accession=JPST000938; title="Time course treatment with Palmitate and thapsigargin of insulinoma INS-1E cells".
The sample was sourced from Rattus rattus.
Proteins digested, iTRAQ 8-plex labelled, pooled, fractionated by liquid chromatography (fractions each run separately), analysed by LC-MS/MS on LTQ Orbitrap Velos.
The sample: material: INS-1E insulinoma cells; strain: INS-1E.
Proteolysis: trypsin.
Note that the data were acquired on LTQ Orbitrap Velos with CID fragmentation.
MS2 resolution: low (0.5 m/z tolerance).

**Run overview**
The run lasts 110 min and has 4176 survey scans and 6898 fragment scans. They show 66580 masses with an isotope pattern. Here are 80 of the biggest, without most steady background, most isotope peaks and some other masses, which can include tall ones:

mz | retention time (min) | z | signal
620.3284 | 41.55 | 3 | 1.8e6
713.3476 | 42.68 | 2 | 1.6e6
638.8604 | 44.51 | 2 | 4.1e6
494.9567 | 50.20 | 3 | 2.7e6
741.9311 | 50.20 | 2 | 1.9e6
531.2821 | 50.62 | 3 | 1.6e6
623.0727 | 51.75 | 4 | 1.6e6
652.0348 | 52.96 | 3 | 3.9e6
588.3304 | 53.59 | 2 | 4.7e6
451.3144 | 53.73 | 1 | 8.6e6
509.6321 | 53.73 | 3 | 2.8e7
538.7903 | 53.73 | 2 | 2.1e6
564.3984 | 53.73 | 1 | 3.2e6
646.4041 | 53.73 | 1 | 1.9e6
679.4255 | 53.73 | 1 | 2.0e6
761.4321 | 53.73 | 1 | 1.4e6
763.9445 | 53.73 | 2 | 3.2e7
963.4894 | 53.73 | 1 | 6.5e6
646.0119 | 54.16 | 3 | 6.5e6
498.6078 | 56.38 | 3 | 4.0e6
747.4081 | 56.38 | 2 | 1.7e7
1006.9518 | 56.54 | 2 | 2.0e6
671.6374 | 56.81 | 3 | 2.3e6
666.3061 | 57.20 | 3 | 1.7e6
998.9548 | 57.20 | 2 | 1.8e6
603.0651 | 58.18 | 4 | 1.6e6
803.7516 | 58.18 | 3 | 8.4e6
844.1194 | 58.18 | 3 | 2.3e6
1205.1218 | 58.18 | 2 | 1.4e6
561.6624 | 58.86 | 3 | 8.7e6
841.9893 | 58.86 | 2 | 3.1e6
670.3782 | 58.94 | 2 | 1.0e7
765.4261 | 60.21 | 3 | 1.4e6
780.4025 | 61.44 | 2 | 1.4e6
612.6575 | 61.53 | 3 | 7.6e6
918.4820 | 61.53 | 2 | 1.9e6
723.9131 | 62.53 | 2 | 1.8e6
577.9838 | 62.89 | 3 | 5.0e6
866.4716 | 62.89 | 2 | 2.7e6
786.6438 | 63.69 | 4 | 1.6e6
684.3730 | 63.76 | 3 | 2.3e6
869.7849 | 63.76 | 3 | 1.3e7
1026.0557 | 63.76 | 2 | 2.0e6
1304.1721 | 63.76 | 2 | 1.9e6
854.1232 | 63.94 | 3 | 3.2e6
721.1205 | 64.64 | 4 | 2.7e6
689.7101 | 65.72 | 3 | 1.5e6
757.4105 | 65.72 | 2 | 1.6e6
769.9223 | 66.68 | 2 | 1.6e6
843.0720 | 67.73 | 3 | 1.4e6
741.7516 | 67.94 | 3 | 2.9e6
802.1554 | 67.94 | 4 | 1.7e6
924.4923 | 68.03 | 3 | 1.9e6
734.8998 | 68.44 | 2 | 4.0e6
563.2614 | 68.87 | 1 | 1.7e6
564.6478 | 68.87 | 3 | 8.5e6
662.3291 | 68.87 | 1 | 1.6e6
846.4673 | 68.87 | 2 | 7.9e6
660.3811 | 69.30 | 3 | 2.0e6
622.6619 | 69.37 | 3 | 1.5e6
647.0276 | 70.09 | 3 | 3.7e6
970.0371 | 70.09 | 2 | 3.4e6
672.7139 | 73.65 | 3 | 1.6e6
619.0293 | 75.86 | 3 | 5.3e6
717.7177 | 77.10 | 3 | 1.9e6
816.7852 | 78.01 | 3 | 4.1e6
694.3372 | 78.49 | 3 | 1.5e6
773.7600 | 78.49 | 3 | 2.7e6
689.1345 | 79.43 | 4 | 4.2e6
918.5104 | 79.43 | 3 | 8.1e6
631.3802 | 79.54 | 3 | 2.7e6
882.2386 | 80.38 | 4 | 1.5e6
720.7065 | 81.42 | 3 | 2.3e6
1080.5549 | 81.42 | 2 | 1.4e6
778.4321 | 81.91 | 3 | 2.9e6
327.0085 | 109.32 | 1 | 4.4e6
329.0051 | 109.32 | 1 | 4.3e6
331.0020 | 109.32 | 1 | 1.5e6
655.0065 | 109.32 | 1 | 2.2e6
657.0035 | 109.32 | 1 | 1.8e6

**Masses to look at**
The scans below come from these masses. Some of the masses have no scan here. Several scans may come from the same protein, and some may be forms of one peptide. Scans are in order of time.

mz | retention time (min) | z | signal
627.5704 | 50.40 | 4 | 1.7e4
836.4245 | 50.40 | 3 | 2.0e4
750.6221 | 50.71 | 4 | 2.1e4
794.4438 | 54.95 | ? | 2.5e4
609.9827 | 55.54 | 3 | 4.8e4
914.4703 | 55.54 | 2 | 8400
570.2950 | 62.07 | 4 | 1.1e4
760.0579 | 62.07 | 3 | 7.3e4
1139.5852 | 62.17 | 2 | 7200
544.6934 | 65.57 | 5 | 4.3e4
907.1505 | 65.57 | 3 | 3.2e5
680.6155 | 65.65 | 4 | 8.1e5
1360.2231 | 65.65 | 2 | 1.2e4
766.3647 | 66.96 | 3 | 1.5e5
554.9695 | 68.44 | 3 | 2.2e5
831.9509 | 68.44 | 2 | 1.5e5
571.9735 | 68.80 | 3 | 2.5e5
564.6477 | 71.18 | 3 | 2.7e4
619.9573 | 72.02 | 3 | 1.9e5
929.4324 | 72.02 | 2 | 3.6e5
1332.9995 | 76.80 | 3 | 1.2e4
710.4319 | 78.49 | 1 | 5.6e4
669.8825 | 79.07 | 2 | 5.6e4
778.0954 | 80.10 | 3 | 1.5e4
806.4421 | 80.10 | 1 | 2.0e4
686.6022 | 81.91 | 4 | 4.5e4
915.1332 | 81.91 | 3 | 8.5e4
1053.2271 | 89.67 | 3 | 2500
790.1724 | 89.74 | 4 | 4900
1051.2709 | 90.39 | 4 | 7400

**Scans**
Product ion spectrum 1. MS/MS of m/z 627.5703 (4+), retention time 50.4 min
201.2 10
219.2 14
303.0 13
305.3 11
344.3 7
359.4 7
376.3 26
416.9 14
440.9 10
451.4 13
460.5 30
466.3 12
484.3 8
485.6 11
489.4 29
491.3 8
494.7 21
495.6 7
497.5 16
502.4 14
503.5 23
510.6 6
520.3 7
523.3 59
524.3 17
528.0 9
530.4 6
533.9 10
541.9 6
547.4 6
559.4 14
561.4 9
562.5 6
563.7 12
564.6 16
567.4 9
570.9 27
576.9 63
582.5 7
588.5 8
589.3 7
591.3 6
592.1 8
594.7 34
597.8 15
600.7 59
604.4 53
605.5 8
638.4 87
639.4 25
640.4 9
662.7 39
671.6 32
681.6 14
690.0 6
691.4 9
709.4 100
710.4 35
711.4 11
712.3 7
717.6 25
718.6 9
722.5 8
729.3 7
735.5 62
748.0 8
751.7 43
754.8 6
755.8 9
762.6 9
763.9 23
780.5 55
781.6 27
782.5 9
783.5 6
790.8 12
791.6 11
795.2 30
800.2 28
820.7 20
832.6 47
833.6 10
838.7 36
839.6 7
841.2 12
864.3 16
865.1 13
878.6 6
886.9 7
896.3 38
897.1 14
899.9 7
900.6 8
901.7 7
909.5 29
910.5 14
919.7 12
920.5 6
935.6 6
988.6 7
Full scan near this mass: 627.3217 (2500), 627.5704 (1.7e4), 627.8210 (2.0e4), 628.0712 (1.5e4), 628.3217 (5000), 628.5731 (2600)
Proposed sequence: [+304.2054]-ALDLDSSC[+57.0215]K[+304.2054]EAADGYQR
Estimated confidence: 99%
Protein: Stress-induced-phosphoprotein 1 (Stip1, O35814, Rattus norvegicus)
Peaks accounted for: b1 = 376.3, y3 = 466.3, b2 = 489.4, y4 = 523.3, y4 13C = 524.3, b3 = 604.4, b3 13C = 605.5, y5 = 638.4, y5 13C = 639.4, y9^2+ = 671.6, y6-18 = 691.4, y6 = 709.4, y6 13C = 710.4, b4 = 717.6, b4 13C = 718.6, y10^2+ = 751.7, y7 = 780.5, y7 13C = 781.6, y11^2+ = 795.2, b9^2+ = 800.2, b5 = 832.6, b5 13C = 833.6, y12^2+ = 838.7, y13^2+ = 896.3, y8 = 909.5, y8 13C = 910.5, b6 = 919.7, b6 13C = 920.5, b12^2+ = 935.6, b7-18 = 988.6

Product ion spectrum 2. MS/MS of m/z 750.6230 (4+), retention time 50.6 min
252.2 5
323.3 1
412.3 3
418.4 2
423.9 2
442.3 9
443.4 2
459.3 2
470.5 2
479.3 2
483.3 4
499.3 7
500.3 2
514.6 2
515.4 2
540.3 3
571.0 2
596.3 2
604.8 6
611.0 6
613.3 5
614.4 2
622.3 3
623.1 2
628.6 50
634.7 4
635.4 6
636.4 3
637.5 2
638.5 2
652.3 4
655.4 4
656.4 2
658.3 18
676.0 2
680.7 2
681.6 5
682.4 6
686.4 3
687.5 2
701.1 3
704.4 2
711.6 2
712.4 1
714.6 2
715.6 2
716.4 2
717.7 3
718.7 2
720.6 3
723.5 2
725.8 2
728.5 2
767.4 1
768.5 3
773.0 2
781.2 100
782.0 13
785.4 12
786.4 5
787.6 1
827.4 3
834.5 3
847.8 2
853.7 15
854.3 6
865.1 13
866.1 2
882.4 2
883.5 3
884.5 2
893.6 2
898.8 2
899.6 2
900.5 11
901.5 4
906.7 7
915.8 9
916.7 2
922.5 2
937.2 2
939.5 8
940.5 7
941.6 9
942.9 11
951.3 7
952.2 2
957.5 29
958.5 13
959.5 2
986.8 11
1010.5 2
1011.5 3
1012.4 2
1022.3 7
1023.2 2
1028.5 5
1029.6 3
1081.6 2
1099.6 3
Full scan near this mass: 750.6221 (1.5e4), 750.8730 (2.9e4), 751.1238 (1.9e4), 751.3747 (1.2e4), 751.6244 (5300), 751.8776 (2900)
Proposed sequence: [+304.2054]-EAAGAAAASAEREAPATAAAGDGDNGPGLR
Estimated confidence: 99%
Protein: protein acetyllysine N-acetyltransferase (Sirt1, A0A8I6AMW7, Rattus norvegicus)
Peaks accounted for: y4 = 442.3, y4 13C = 443.4, y5 = 499.3, y5 13C = 500.3, y6 = 613.3, y6 13C = 614.4, b5-18 = 686.4, y7 = 728.5, b14^2+ = 781.2, y8 = 785.4, y8 13C = 786.4, b16^2+ = 865.1, y9-17 = 883.5, y9-17 13C = 884.5, b8-18 = 899.6, y9 = 900.5, y9 13C = 901.5, b17^2+ = 915.8, y10-18 = 939.5, y10 = 957.5, y10 13C = 958.5, b19^2+ = 986.8, y11-17 = 1011.5, y11-17 13C = 1012.4, y11 = 1028.5, y11 13C = 1029.6

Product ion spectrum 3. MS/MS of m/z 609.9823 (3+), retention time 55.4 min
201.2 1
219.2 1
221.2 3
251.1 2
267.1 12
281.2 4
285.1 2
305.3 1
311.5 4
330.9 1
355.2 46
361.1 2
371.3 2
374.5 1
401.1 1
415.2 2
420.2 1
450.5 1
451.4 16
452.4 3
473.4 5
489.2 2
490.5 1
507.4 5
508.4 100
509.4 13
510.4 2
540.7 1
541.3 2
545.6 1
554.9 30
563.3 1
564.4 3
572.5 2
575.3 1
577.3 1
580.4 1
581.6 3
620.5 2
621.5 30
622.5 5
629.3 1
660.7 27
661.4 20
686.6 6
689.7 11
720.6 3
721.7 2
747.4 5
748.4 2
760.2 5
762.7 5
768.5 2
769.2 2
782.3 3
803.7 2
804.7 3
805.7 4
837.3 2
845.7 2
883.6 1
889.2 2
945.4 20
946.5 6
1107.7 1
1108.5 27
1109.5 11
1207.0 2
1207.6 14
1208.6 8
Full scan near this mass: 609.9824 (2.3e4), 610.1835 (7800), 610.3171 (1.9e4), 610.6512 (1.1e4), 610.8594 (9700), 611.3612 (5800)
Proposed sequence: [+304.2054]-DC[+57.0215]SDYYVLGK[+304.2054]
Estimated confidence: 99%
Protein: Fibrinogen-like 2 (Fgl2, A6K5C1, Rattus norvegicus)
Peaks accounted for: y1 = 451.4, y1 13C = 452.4, b5^2+ = 473.4, y2 = 508.4, y2 13C = 509.4, b6^2+ = 554.9, y7-18^2+ = 572.5, y7^2+ = 581.6, y3 = 621.5, y3 13C = 622.5, b8^2+ = 660.7, b9^2+ = 689.7, y4 = 720.6, y4 13C = 721.7, b4 = 782.3, y5 = 883.6, b5 = 945.4, b5 13C = 946.5, b6 = 1108.5, b6 13C = 1109.5, b7 = 1207.6, b7 13C = 1208.6

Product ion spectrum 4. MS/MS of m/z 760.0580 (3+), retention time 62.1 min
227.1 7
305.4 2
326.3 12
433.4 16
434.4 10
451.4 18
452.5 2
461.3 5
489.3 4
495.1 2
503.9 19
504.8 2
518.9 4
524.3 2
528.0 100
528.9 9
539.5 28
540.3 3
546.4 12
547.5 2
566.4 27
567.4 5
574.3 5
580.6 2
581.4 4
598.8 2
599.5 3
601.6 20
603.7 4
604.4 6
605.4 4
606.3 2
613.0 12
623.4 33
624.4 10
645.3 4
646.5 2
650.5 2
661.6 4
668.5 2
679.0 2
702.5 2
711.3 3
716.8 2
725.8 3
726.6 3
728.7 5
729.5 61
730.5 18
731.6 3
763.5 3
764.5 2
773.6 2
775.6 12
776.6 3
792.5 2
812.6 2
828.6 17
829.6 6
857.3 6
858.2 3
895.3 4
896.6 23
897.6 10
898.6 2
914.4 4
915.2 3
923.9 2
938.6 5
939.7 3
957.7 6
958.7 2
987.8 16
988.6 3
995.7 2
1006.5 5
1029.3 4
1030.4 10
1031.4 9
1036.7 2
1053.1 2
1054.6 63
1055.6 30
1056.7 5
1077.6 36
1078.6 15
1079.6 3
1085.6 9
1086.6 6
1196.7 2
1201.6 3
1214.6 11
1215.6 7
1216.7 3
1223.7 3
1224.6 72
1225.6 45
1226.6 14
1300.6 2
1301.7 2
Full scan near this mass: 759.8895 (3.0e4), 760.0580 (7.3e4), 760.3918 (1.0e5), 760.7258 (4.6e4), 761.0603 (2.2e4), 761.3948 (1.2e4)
Proposed sequence: [+304.2054]-QLGC[+57.0215]QDAFPEVYDK[+304.2054]
Estimated confidence: 99%
Protein: Delta(24)-sterol reductase (Dhcr24, Q5BQE6, Rattus norvegicus)
Peaks accounted for: b1 = 433.4, y1 = 451.4, y1 13C = 452.5, b6^2+ = 503.9, y6^2+ = 528.0, b7^2+ = 539.5, b2 = 546.4, b2 13C = 547.5, y2 = 566.4, y2 13C = 567.4, y7^2+ = 601.6, b8^2+ = 613.0, y3 = 729.5, y3 13C = 730.5, b4 = 763.5, b11^2+ = 775.6, y4 = 828.6, y4 13C = 829.6, y5 = 957.7, y5 13C = 958.7, b6 = 1006.5, y6-18 = 1036.7, y6 = 1054.6, y6 13C = 1055.6, b7 = 1077.6, b7 13C = 1078.6, y7 = 1201.6, b8 = 1224.6, b8 13C = 1225.6

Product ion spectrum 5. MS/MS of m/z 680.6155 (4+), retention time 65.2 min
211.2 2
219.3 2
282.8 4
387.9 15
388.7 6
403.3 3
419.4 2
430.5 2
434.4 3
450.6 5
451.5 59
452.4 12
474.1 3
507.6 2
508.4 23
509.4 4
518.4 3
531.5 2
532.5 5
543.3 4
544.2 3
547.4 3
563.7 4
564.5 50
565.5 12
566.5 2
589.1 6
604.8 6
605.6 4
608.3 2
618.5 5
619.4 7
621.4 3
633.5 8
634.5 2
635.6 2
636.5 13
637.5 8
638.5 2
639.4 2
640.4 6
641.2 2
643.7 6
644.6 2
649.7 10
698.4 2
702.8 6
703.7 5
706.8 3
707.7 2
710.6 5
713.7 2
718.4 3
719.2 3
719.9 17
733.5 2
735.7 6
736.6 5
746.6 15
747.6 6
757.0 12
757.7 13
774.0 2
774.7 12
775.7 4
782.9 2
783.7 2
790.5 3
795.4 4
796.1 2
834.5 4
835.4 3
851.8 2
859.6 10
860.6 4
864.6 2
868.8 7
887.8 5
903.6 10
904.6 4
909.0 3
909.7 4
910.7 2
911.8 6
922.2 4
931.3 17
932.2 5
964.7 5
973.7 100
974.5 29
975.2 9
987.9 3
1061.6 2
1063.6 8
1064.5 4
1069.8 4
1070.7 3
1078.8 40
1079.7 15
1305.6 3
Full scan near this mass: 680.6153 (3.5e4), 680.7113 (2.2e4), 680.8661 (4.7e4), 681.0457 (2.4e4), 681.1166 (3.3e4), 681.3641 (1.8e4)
Proposed sequence: [+304.2054]-NVDLLSDM[+15.9949]VQEHDEPILK[+304.2054]
Estimated confidence: 99%
Protein: Nucleosome assembly protein 1-like 1 (Q6P769, Rattus norvegicus)
Peaks accounted for: y4^2+ = 387.9, b1 = 419.4, y1-17 = 434.4, y1 = 451.5, y1 13C = 452.4, b2 = 518.4, y2 = 564.5, y2 13C = 565.5, b3 = 633.5, b3 13C = 634.5, b4 = 746.6, y4 = 774.7, y4 13C = 775.7, b5 = 859.6, b5 13C = 860.6, y5 = 903.6, y5 13C = 904.6, y13^2+ = 931.3, b14^2+ = 973.7, b7 = 1061.6, b16^2+ = 1078.8

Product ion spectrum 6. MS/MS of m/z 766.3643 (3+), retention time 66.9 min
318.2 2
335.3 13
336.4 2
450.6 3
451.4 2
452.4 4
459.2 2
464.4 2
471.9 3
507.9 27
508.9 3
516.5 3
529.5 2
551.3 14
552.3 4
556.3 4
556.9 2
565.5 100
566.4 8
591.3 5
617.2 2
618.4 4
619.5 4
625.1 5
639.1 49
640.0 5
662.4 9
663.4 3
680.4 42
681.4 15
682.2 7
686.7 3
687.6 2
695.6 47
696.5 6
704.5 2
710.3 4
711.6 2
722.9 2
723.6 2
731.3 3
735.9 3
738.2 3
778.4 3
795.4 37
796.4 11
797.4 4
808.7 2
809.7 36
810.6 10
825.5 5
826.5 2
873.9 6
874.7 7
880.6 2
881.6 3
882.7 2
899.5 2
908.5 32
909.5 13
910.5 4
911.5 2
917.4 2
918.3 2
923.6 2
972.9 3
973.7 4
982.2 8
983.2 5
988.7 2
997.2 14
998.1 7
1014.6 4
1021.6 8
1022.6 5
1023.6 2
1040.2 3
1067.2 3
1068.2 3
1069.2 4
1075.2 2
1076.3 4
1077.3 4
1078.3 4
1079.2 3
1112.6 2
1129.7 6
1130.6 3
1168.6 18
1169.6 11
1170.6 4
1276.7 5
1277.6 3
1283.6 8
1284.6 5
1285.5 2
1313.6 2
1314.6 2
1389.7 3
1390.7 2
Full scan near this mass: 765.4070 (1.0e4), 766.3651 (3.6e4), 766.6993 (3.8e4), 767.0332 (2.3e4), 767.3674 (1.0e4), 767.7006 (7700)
Proposed sequence: [+304.2054]-FRYQDDFLLDESEC[+57.0215]R
Estimated confidence: 99%
Protein: Serine/threonine-protein kinase DCLK1 (Dclk1, A0A8I5ZWQ8, Rattus norvegicus)
Peaks accounted for: y2 = 335.3, b1 = 452.4, b5^2+ = 507.9, y4 = 551.3, y4 13C = 552.3, b6^2+ = 565.5, b7^2+ = 639.1, y5-18 = 662.4, y5 = 680.4, y5 13C = 681.4, b8^2+ = 695.6, y6 = 795.4, y6 13C = 796.4, b10^2+ = 809.7, b4-18 = 881.6, b4-18 13C = 882.7, y7 = 908.5, y7 13C = 909.5, b13^2+ = 982.2, b5 = 1014.6, y8 = 1021.6, y8 13C = 1022.6, b6-17 = 1112.6, b6 = 1129.7, b6 13C = 1130.6, y9 = 1168.6, y9 13C = 1169.6, b7 = 1276.7, b7 13C = 1277.6, y10 = 1283.6, y10 13C = 1284.6, b8 = 1389.7, b8 13C = 1390.7

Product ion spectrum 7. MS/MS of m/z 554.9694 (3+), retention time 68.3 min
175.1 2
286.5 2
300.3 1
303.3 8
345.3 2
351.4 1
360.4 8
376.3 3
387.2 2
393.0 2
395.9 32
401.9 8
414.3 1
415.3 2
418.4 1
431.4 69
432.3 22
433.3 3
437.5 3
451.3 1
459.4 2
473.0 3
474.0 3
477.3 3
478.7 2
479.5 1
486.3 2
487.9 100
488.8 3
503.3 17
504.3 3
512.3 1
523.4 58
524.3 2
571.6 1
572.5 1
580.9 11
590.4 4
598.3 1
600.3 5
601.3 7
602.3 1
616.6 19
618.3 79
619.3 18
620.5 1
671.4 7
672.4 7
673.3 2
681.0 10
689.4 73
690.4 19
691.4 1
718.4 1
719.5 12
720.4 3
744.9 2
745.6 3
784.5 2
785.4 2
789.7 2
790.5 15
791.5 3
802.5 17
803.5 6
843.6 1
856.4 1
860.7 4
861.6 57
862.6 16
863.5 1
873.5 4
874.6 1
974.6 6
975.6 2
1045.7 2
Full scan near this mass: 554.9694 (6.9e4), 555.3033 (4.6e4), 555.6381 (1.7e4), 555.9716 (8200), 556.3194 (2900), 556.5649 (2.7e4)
Proposed sequence: [+304.2054]-ATLEAAIADAEQR
Estimated confidence: 99%
Protein: Keratin, type II cytoskeletal 8 (Krt8, Q10758, Rattus norvegicus) (or a close relative)
Peaks accounted for: y1 = 175.1, y2 = 303.3, b1 = 376.3, b5^2+ = 395.9, y7^2+ = 401.9, b6^2+ = 431.4, y3 = 432.3, y3 13C = 433.3, y8^2+ = 437.5, y9^2+ = 473.0, b2 = 477.3, b7^2+ = 487.9, y4 = 503.3, y4 13C = 504.3, b8^2+ = 523.4, b9^2+ = 580.9, b3 = 590.4, y5-18 = 600.3, y5-17 = 601.3, y5-17 13C = 602.3, b10^2+ = 616.6, y5 = 618.3, y5 13C = 619.3, y6-18 = 671.4, b11^2+ = 681.0, y6 = 689.4, y6 13C = 690.4, b4 = 719.5, b4 13C = 720.4, y7-18 = 784.5, b5 = 790.5, b5 13C = 791.5, y7 = 802.5, y7 13C = 803.5, b6 = 861.6, b6 13C = 862.6, y8 = 873.5, y8 13C = 874.6, b7 = 974.6, b7 13C = 975.6, b8 = 1045.7

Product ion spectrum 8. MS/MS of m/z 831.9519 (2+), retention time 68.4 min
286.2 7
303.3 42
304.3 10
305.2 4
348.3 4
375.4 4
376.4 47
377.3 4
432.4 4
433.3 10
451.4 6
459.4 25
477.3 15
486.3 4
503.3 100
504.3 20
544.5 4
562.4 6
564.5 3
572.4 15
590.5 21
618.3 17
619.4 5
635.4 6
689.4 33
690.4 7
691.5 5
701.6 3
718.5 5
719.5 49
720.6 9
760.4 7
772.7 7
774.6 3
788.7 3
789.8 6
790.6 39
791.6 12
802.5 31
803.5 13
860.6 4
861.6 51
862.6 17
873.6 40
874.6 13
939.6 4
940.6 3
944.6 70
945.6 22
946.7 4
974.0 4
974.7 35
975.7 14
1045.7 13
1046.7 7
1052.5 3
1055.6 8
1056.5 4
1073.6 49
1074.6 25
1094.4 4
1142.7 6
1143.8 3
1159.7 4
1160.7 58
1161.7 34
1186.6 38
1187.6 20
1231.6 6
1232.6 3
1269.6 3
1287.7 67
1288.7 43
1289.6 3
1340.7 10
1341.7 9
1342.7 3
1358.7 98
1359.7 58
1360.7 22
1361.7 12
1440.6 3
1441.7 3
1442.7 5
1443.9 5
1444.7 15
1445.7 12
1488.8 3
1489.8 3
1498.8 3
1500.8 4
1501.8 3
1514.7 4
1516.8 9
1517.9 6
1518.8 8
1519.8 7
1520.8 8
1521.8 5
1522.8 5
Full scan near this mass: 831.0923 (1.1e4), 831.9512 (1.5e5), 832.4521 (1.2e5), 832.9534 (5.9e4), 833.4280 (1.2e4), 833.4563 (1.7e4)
Same neutral mass as scan 7, at another charge and at about the same time. Recurring here: scan 7's b8, y2, y3, y4, y5, y6, y7 and y8.
Proposed sequence: [+304.2054]-ATLEAAIADAEQR
Estimated confidence: 99%
Protein: Keratin, type II cytoskeletal 8 (Krt8, Q10758, Rattus norvegicus) (or a close relative)
Peaks accounted for: y2-17 = 286.2, y2 = 303.3, a1 = 348.3, b1 = 376.4, b1 13C = 377.3, y3 = 432.4, b2-18 = 459.4, b2 = 477.3, y4-17 = 486.3, y4 = 503.3, y4 13C = 504.3, a3 = 562.4, b3-18 = 572.4, b3 = 590.5, y5 = 618.3, y5 13C = 619.4, y6 = 689.4, y6 13C = 690.4, b4-18 = 701.6, b4 = 719.5, b4 13C = 720.6, b5-18 = 772.7, b5 = 790.6, b5 13C = 791.6, y7 = 802.5, y7 13C = 803.5, b6 = 861.6, b6 13C = 862.6, y8 = 873.6, y8 13C = 874.6, y9 = 944.6, y9 13C = 945.6, b7 = 974.7, b7 13C = 975.7, b8 = 1045.7, b8 13C = 1046.7, y10-18 = 1055.6, y10 = 1073.6, y10 13C = 1074.6, b9-18 = 1142.7, b9-18 13C = 1143.8, b9 = 1160.7, b9 13C = 1161.7, y11 = 1186.6, y11 13C = 1187.6, b10 = 1231.6, b10 13C = 1232.6, y12 = 1287.7, y12 13C = 1288.7, b12 = 1488.8, b12 13C = 1489.8

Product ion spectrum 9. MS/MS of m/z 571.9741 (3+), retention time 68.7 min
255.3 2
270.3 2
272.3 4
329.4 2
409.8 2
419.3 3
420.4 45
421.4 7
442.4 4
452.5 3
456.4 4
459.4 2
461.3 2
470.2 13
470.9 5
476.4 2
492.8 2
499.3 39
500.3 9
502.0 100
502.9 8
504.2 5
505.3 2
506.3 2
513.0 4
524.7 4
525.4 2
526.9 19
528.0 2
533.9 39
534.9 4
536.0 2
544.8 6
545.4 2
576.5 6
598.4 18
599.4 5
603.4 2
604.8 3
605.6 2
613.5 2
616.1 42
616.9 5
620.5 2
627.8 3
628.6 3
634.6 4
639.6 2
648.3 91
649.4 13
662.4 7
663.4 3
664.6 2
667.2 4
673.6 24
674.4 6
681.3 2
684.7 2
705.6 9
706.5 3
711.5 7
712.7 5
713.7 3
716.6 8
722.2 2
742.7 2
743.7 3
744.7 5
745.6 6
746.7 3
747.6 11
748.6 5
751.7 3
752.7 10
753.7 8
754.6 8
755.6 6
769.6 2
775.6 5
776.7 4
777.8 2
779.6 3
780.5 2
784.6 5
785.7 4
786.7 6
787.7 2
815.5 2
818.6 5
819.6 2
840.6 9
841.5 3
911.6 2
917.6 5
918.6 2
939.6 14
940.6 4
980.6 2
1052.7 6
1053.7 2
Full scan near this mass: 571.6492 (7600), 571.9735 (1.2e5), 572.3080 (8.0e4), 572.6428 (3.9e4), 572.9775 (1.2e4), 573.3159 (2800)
Proposed sequence: [+304.2054]-DLDVAVLVGSM[+15.9949]PR with a sodium ion in place of a proton (+21.982 Da) (unlocalised)
Estimated confidence: 90%
Protein: Malate dehydrogenase, cytoplasmic (Mdh1, O88989, Rattus norvegicus)
Peaks accounted for: y2 = 272.3, y3 = 419.3, b1 = 420.4, b1 13C = 421.4, b6^2+ = 470.2, b7^2+ = 526.9, b10^2+ or y12^2+ = 648.3, y6 = 662.4, y6 13C = 663.4, y7 = 775.6, b5 = 840.6, b5 13C = 841.5, b6 = 939.6, b6 13C = 940.6, b7 = 1052.7, b7 13C = 1053.7

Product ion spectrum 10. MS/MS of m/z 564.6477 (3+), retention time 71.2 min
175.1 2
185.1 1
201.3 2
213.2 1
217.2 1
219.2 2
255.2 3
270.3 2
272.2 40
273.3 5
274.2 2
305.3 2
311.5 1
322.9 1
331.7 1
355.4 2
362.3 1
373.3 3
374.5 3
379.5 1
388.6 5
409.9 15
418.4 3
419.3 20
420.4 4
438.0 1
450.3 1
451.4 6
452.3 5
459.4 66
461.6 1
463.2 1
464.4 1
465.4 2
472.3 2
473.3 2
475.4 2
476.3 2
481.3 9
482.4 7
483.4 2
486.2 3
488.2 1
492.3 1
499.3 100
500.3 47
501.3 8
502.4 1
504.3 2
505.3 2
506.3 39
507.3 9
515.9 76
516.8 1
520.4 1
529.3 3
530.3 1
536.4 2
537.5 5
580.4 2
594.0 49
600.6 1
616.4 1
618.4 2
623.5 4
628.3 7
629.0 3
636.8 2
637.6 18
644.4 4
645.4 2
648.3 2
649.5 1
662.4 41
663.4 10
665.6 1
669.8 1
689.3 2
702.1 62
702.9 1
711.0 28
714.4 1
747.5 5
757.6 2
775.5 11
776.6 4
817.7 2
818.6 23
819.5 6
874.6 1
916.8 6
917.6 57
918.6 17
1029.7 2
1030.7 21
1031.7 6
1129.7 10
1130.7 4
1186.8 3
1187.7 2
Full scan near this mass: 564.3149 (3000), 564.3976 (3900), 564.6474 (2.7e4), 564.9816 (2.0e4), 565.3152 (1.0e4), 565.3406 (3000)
Against scan 9, the neutral mass is about 21.98 Da lighter. Recurring here: scan 9's b1, y2, y3, y6 and y7. Shifted by that mass, divided by the ion's charge: scan 9's b5 to 818.6, b6 to 917.6, b6^2+ to 459.4, b7 to 1030.7, b7^2+ to 515.9.
Proposed sequence: [+304.2054]-DLDVAVLVGSM[+15.9949]PR
Estimated confidence: 99%
Protein: Malate dehydrogenase, cytoplasmic (Mdh1, O88989, Rattus norvegicus)
Peaks accounted for: y2-17 = 255.2, y2 = 272.2, b5^2+ = 409.9, y3 = 419.3, b1 = 420.4, b6^2+ = 459.4, y4 = 506.3, y4 13C = 507.3, b7^2+ = 515.9, b9^2+ = 594.0, b10^2+ = 637.6, y6-18 = 644.4, y6-18 13C = 645.4, b3 = 648.3, y6 = 662.4, y6 13C = 663.4, b11-18^2+ = 702.1, b11^2+ = 711.0, b4 = 747.5, y7 = 775.5, y7 13C = 776.6, b5 = 818.6, b5 13C = 819.5, b6 = 917.6, b6 13C = 918.6, b7 = 1030.7, b7 13C = 1031.7, b8 = 1129.7, b8 13C = 1130.7, b9 = 1186.8, b9 13C = 1187.7

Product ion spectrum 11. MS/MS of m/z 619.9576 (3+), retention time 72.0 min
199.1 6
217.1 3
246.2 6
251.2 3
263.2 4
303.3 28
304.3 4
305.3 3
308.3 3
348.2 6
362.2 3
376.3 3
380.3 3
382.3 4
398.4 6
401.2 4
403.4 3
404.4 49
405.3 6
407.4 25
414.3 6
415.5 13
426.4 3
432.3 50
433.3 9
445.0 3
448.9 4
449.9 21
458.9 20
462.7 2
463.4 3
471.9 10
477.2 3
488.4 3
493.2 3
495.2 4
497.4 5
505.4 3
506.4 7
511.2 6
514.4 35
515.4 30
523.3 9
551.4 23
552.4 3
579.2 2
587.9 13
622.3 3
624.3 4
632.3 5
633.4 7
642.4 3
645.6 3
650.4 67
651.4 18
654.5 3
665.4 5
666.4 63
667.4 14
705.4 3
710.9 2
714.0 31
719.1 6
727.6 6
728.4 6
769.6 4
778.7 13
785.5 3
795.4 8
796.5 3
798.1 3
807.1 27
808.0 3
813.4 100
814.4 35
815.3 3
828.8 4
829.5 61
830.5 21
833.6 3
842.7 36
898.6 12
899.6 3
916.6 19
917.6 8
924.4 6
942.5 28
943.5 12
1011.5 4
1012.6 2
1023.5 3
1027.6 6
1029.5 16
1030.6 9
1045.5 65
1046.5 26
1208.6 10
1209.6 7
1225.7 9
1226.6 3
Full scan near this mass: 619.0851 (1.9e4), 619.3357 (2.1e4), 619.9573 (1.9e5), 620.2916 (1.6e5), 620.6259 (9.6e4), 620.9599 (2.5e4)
Proposed sequence: [+304.2054]-VFDYSEYW[+31.9898]EGAR
Estimated confidence: 90%
Protein: Pyruvate carboxylase, mitochondrial (Pc, P52873, Rattus norvegicus)
Peaks accounted for: y2 = 246.2, y3 = 303.3, a1 = 376.3, b1 = 404.4, b1 13C = 405.3, y6^2+ = 407.4, y4-18 = 414.3, b4^2+ = 415.5, y4 = 432.3, y4 13C = 433.3, b5^2+ = 458.9, y7^2+ = 471.9, b6-18^2+ = 514.4, b6^2+ or a2 = 523.3, b2 = 551.4, b2 13C = 552.4, y9-18^2+ = 587.9, y5-18 = 632.3, y5 = 650.4, y5 13C = 651.4, y10^2+ = 654.5, b3 = 666.4, b3 13C = 667.4, b8^2+ = 714.0, b9^2+ = 778.7, y6-18 = 795.4, y6-18 13C = 796.5, b10^2+ = 807.1, y6 = 813.4, y6 13C = 814.4, b4 = 829.5, b4 13C = 830.5, b11^2+ = 842.7, b5-18 = 898.6, b5-18 13C = 899.6, b5 = 916.6, b5 13C = 917.6, y7 = 942.5, y7 13C = 943.5, b6-18 = 1027.6, y8 = 1029.5, y8 13C = 1030.6, b6 = 1045.5, b6 13C = 1046.5, b7 = 1208.6, b7 13C = 1209.6

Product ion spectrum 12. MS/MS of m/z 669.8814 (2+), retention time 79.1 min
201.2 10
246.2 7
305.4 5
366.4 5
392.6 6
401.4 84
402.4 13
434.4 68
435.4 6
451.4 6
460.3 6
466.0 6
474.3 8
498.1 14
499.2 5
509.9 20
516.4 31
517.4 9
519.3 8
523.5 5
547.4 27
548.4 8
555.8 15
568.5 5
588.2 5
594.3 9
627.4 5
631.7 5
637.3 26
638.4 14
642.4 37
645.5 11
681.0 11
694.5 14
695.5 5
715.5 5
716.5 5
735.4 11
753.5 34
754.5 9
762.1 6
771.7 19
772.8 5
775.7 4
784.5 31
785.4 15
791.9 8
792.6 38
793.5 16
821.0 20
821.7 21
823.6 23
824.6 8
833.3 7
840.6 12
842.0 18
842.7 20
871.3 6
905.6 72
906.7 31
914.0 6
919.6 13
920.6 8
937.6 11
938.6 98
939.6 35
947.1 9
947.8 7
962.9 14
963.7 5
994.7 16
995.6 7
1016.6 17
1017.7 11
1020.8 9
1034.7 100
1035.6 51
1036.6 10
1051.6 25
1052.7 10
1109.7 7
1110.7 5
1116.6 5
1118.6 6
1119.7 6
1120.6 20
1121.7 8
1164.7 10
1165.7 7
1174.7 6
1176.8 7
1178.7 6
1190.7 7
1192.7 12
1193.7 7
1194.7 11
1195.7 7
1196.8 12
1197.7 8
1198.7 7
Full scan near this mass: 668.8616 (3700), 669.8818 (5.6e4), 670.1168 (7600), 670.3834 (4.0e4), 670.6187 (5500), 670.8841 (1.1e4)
Proposed sequence: [+304.2054]-ELFEDLLR
Estimated confidence: 99%
Protein: Spartin (Spart, E9PT90, Rattus norvegicus)
Peaks accounted for: y3 = 401.4, y3 13C = 402.4, b1 = 434.4, b1 13C = 435.4, y4 = 516.4, y4 13C = 517.4, b2 = 547.4, b2 13C = 548.4, y5-18 = 627.4, y5 = 645.5, b3 = 694.5, b3 13C = 695.5, y6 = 792.6, y6 13C = 793.5, b4 = 823.6, b4 13C = 824.6, y7 = 905.6, y7 13C = 906.7, b5 = 938.6, b5 13C = 939.6, b6 = 1051.6, b6 13C = 1052.7, b7 = 1164.7, b7 13C = 1165.7

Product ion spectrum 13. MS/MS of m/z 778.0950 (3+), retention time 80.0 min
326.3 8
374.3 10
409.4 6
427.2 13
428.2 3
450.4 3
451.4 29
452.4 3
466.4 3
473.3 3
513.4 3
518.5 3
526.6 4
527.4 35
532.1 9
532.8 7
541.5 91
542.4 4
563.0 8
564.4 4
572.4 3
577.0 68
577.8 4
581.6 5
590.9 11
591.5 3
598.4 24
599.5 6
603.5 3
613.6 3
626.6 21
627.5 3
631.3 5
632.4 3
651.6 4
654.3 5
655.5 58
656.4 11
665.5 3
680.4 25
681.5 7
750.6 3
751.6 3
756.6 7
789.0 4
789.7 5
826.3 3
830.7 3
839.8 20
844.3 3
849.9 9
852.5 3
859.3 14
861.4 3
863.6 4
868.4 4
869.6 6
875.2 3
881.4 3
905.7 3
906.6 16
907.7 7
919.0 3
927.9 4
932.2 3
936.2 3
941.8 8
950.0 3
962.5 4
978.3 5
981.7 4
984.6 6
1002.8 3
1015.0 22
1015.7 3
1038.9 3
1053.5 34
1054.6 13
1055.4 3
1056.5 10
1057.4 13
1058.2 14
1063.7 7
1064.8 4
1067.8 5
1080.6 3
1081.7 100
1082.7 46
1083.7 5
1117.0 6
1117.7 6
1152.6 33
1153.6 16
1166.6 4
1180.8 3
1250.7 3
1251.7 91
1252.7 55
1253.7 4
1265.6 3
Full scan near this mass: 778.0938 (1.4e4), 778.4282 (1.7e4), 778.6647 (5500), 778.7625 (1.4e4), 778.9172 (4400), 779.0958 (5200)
Proposed sequence: [+304.2054]-EM[+15.9949]VPEFVVPDLTGFK[+304.2054]
Estimated confidence: 99%
Protein: Large ribosomal subunit protein mL41 (Mrpl41, Q5BJX1, Rattus norvegicus)
Peaks accounted for: y1 = 451.4, y1 13C = 452.4, b6^2+ = 527.4, y7^2+ = 541.5, b7^2+ = 577.0, y8^2+ = 590.9, y2 = 598.4, y2 13C = 599.5, b8^2+ = 626.6, y3 = 655.5, y3 13C = 656.4, b3 = 680.4, b3 13C = 681.5, b12^2+ = 839.8, y5-17 = 852.5, b13-18^2+ = 859.3, y5 = 869.6, b5 = 906.6, b5 13C = 907.7, b14^2+ or y14-17^2+ = 941.8, y6 = 984.6, b6 = 1053.5, b6 13C = 1054.6, y7 = 1081.7, y7 13C = 1082.7, b7 = 1152.6, b7 13C = 1153.6, b8 = 1251.7, b8 13C = 1252.7

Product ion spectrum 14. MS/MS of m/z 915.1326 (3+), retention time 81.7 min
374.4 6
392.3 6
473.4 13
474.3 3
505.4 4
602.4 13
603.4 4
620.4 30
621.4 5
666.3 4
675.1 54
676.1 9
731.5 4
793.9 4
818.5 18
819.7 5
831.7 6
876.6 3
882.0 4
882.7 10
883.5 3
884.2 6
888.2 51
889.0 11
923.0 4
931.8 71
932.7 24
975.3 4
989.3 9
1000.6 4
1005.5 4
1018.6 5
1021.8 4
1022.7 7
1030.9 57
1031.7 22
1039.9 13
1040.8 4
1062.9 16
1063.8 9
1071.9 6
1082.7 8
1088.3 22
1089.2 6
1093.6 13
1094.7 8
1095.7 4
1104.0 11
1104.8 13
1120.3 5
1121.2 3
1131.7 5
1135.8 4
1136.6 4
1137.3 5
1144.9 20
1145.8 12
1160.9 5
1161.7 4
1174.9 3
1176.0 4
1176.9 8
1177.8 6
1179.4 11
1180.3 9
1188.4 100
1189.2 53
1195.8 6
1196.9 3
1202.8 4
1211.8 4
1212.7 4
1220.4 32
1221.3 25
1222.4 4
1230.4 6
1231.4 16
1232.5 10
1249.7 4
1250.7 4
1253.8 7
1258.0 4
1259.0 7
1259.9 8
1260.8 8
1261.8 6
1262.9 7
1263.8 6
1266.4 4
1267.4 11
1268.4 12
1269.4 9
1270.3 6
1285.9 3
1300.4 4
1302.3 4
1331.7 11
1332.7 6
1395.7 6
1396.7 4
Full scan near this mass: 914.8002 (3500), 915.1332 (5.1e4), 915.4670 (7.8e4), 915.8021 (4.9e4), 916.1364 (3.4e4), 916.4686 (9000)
Proposed sequence: [+304.2054]-SLDM[+15.9949]DSIIAEVRAQYEEIANR
Estimated confidence: 99%
Protein: Keratin, type II cytoskeletal 8 (Krt8, Q10758, Rattus norvegicus) (or a close relative)
Peaks accounted for: b1 = 392.3, y4 = 473.4, y4 13C = 474.3, b2 = 505.4, y5 = 602.4, y5 13C = 603.4, b3 = 620.4, b3 13C = 621.4, y11^2+ = 675.1, y6 = 731.5, y14^2+ = 831.7, b5 = 882.7, b5 13C = 883.5, y15^2+ = 888.2, y16^2+ = 931.8, y17^2+ = 989.3, y8 = 1022.7, y18^2+ or b16-18^2+ = 1062.9, b7 = 1082.7, y9 = 1093.6, y9 13C = 1094.7, y19^2+ = 1120.3, y10 = 1249.7, y10 13C = 1250.7, b10 = 1395.7, b10 13C = 1396.7

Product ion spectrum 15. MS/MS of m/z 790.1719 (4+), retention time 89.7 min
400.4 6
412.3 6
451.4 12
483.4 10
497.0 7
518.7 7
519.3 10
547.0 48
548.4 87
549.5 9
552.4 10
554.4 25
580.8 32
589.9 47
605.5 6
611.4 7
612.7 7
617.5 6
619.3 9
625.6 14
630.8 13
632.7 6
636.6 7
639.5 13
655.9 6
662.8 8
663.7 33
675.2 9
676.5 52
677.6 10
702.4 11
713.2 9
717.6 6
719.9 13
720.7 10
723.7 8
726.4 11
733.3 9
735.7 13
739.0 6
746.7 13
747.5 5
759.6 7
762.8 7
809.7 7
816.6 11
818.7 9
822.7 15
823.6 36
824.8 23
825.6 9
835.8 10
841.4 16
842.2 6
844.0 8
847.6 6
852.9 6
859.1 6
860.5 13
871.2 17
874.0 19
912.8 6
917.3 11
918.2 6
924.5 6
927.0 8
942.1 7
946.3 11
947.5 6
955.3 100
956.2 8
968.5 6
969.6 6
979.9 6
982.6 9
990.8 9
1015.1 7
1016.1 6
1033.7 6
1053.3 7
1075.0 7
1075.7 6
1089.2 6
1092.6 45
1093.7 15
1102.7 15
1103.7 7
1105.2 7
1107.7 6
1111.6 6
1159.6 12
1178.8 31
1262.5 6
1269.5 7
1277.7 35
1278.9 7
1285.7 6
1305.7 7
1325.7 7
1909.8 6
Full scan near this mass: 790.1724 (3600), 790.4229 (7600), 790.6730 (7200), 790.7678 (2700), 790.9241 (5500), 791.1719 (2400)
Proposed sequence: [+304.2054]-ELAAEM[+15.9949]AAAFLNENLPESIFGAPK[+304.2054]
Estimated confidence: 99%
Protein: Splicing factor 3B subunit 3 (Sf3b3, E9PT66, Rattus norvegicus)
Peaks accounted for: y5^2+ = 412.3, y1 = 451.4, b6^2+ = 483.4, a2 = 519.3, y2 = 548.4, y2 13C = 549.5, b8^2+ = 554.4, b9^2+ = 589.9, y3 = 619.3, y9^2+ = 625.6, b10^2+ = 663.7, y4 = 676.5, y4 13C = 677.6, b11^2+ = 719.9, y11^2+ = 739.0, b5 = 818.7, y5 = 823.6, y5 13C = 824.8, b13^2+ = 841.4, y13^2+ = 860.5, y14^2+ = 917.3, b15-18^2+ = 946.3, b15^2+ = 955.3, y15^2+ = 990.8, b18-18^2+ = 1102.7, b8 = 1107.7, b18^2+ = 1111.6, b9 = 1178.8, b22^2+ = 1305.7, b10 = 1325.7

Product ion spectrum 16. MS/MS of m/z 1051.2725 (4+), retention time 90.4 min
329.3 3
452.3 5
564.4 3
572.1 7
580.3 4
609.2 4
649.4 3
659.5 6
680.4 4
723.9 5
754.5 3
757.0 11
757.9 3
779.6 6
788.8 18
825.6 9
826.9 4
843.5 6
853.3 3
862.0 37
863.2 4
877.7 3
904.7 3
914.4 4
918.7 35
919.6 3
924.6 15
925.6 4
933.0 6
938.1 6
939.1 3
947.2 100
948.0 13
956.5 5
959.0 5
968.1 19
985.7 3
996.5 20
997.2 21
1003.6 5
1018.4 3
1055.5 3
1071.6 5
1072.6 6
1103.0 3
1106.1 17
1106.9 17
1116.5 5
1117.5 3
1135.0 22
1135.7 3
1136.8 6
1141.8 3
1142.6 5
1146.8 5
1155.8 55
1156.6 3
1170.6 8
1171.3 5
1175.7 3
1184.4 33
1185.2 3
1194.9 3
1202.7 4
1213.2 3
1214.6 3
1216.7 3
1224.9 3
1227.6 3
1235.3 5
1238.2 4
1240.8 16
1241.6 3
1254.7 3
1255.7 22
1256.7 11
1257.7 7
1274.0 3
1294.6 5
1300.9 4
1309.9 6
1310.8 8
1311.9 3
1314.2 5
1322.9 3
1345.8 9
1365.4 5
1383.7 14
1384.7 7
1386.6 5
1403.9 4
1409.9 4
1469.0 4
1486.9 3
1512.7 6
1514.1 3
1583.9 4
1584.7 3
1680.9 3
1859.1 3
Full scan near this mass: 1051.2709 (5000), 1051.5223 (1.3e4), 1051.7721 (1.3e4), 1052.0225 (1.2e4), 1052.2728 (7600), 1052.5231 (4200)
Proposed sequence: [+304.2054]-FQSSAVM[+15.9949]ALQEAC[+47.9847]EAYLVGLFEDTNLC[+57.0215]AIHAK[+304.2054]
Estimated confidence: 85%
Protein: Histone H3.1 (Q6LED0, Rattus norvegicus)
Peaks accounted for: b1 = 452.3, b2 = 580.3, b3-18 = 649.4, y3 = 659.5, y17^3+ or b11^2+ = 757.0, y11^2+ = 788.8, b5 or y5-18 = 825.6, y5 = 843.5, y12^2+ = 862.0, y13^2+ = 918.7, b6 = 924.6, b6 13C = 925.6, y14^2+ = 947.2, b15^2+ = 968.1, y15^2+ = 996.5, y6 = 1003.6, b7 = 1071.6, b17^2+ = 1106.1, y17^2+ = 1135.0, b8 = 1142.6, b18^2+ = 1155.8, b19^2+ = 1184.4, b20^2+ = 1240.8, b9 = 1255.7, b9 13C = 1256.7, y21^2+ = 1345.8, b10 = 1383.7, b10 13C = 1384.7, b24^2+ = 1486.9, b11 = 1512.7, b12 = 1583.9

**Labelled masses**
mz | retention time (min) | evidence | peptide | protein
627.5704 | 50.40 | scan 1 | [+304.2054]-ALDLDSSC[+57.0215]K[+304.2054]EAADGYQR | Stip1
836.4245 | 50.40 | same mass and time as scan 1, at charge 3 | [+304.2054]-ALDLDSSC[+57.0215]K[+304.2054]EAADGYQR | Stip1
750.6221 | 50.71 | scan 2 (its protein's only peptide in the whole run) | [+304.2054]-EAAGAAAASAEREAPATAAAGDGDNGPGLR | Sirt1 (rests on one peptide)
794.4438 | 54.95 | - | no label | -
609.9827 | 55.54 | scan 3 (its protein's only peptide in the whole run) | [+304.2054]-DC[+57.0215]SDYYVLGK[+304.2054] | Fgl2 (rests on one peptide)
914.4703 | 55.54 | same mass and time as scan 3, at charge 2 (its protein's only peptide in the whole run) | [+304.2054]-DC[+57.0215]SDYYVLGK[+304.2054] | Fgl2 (rests on one peptide)
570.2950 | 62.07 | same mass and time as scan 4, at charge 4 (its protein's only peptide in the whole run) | [+304.2054]-QLGC[+57.0215]QDAFPEVYDK[+304.2054] | Dhcr24 (rests on one peptide)
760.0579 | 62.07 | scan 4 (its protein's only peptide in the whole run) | [+304.2054]-QLGC[+57.0215]QDAFPEVYDK[+304.2054] | Dhcr24 (rests on one peptide)
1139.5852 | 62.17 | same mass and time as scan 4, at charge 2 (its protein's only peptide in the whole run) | [+304.2054]-QLGC[+57.0215]QDAFPEVYDK[+304.2054] | Dhcr24 (rests on one peptide)
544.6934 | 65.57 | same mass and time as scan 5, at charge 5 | [+304.2054]-NVDLLSDM[+15.9949]VQEHDEPILK[+304.2054] | Nucleosome assembly protein 1-like 1 (Q6P769)
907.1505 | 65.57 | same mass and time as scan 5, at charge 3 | [+304.2054]-NVDLLSDM[+15.9949]VQEHDEPILK[+304.2054] | Nucleosome assembly protein 1-like 1 (Q6P769)
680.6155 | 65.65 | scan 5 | [+304.2054]-NVDLLSDM[+15.9949]VQEHDEPILK[+304.2054] | Nucleosome assembly protein 1-like 1 (Q6P769)
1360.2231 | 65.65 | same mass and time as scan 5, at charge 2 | [+304.2054]-NVDLLSDM[+15.9949]VQEHDEPILK[+304.2054] | Nucleosome assembly protein 1-like 1 (Q6P769)
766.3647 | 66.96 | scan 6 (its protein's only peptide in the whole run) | [+304.2054]-FRYQDDFLLDESEC[+57.0215]R | Dclk1 (rests on one peptide)
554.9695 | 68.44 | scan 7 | [+304.2054]-ATLEAAIADAEQR | Krt8 (or a close relative)
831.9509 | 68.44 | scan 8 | [+304.2054]-ATLEAAIADAEQR | Krt8 (or a close relative)
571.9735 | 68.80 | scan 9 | [+304.2054]-DLDVAVLVGSM[+15.9949]PR + a sodium ion in place of a proton (+21.982 Da) (site open) | Mdh1
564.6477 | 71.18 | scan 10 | [+304.2054]-DLDVAVLVGSM[+15.9949]PR | Mdh1
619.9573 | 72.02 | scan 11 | [+304.2054]-VFDYSEYW[+31.9898]EGAR | Pc
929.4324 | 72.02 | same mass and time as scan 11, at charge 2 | [+304.2054]-VFDYSEYW[+31.9898]EGAR | Pc
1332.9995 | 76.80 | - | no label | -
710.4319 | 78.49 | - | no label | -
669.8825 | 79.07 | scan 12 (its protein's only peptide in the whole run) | [+304.2054]-ELFEDLLR | Spart (rests on one peptide)
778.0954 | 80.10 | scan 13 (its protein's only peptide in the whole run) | [+304.2054]-EM[+15.9949]VPEFVVPDLTGFK[+304.2054] | Mrpl41 (rests on one peptide)
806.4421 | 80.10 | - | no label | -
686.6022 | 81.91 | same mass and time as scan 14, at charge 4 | [+304.2054]-SLDM[+15.9949]DSIIAEVRAQYEEIANR | Krt8 (or a close relative)
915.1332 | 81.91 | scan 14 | [+304.2054]-SLDM[+15.9949]DSIIAEVRAQYEEIANR | Krt8 (or a close relative)
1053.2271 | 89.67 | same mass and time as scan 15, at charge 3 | [+304.2054]-ELAAEM[+15.9949]AAAFLNENLPESIFGAPK[+304.2054] | Sf3b3
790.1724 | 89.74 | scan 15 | [+304.2054]-ELAAEM[+15.9949]AAAFLNENLPESIFGAPK[+304.2054] | Sf3b3
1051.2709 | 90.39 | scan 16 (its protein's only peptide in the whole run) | [+304.2054]-FQSSAVM[+15.9949]ALQEAC[+47.9847]EAYLVGLFEDTNLC[+57.0215]AIHAK[+304.2054] | Histone H3.1 (Q6LED0) (rests on one peptide)

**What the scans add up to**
- Scans 7, 8 and 14: 2 peptides of Keratin, type II cytoskeletal 8 (Krt8, Q10758, Rattus norvegicus). These scans cover residues 253-273 and 329-341 of its 483 residues.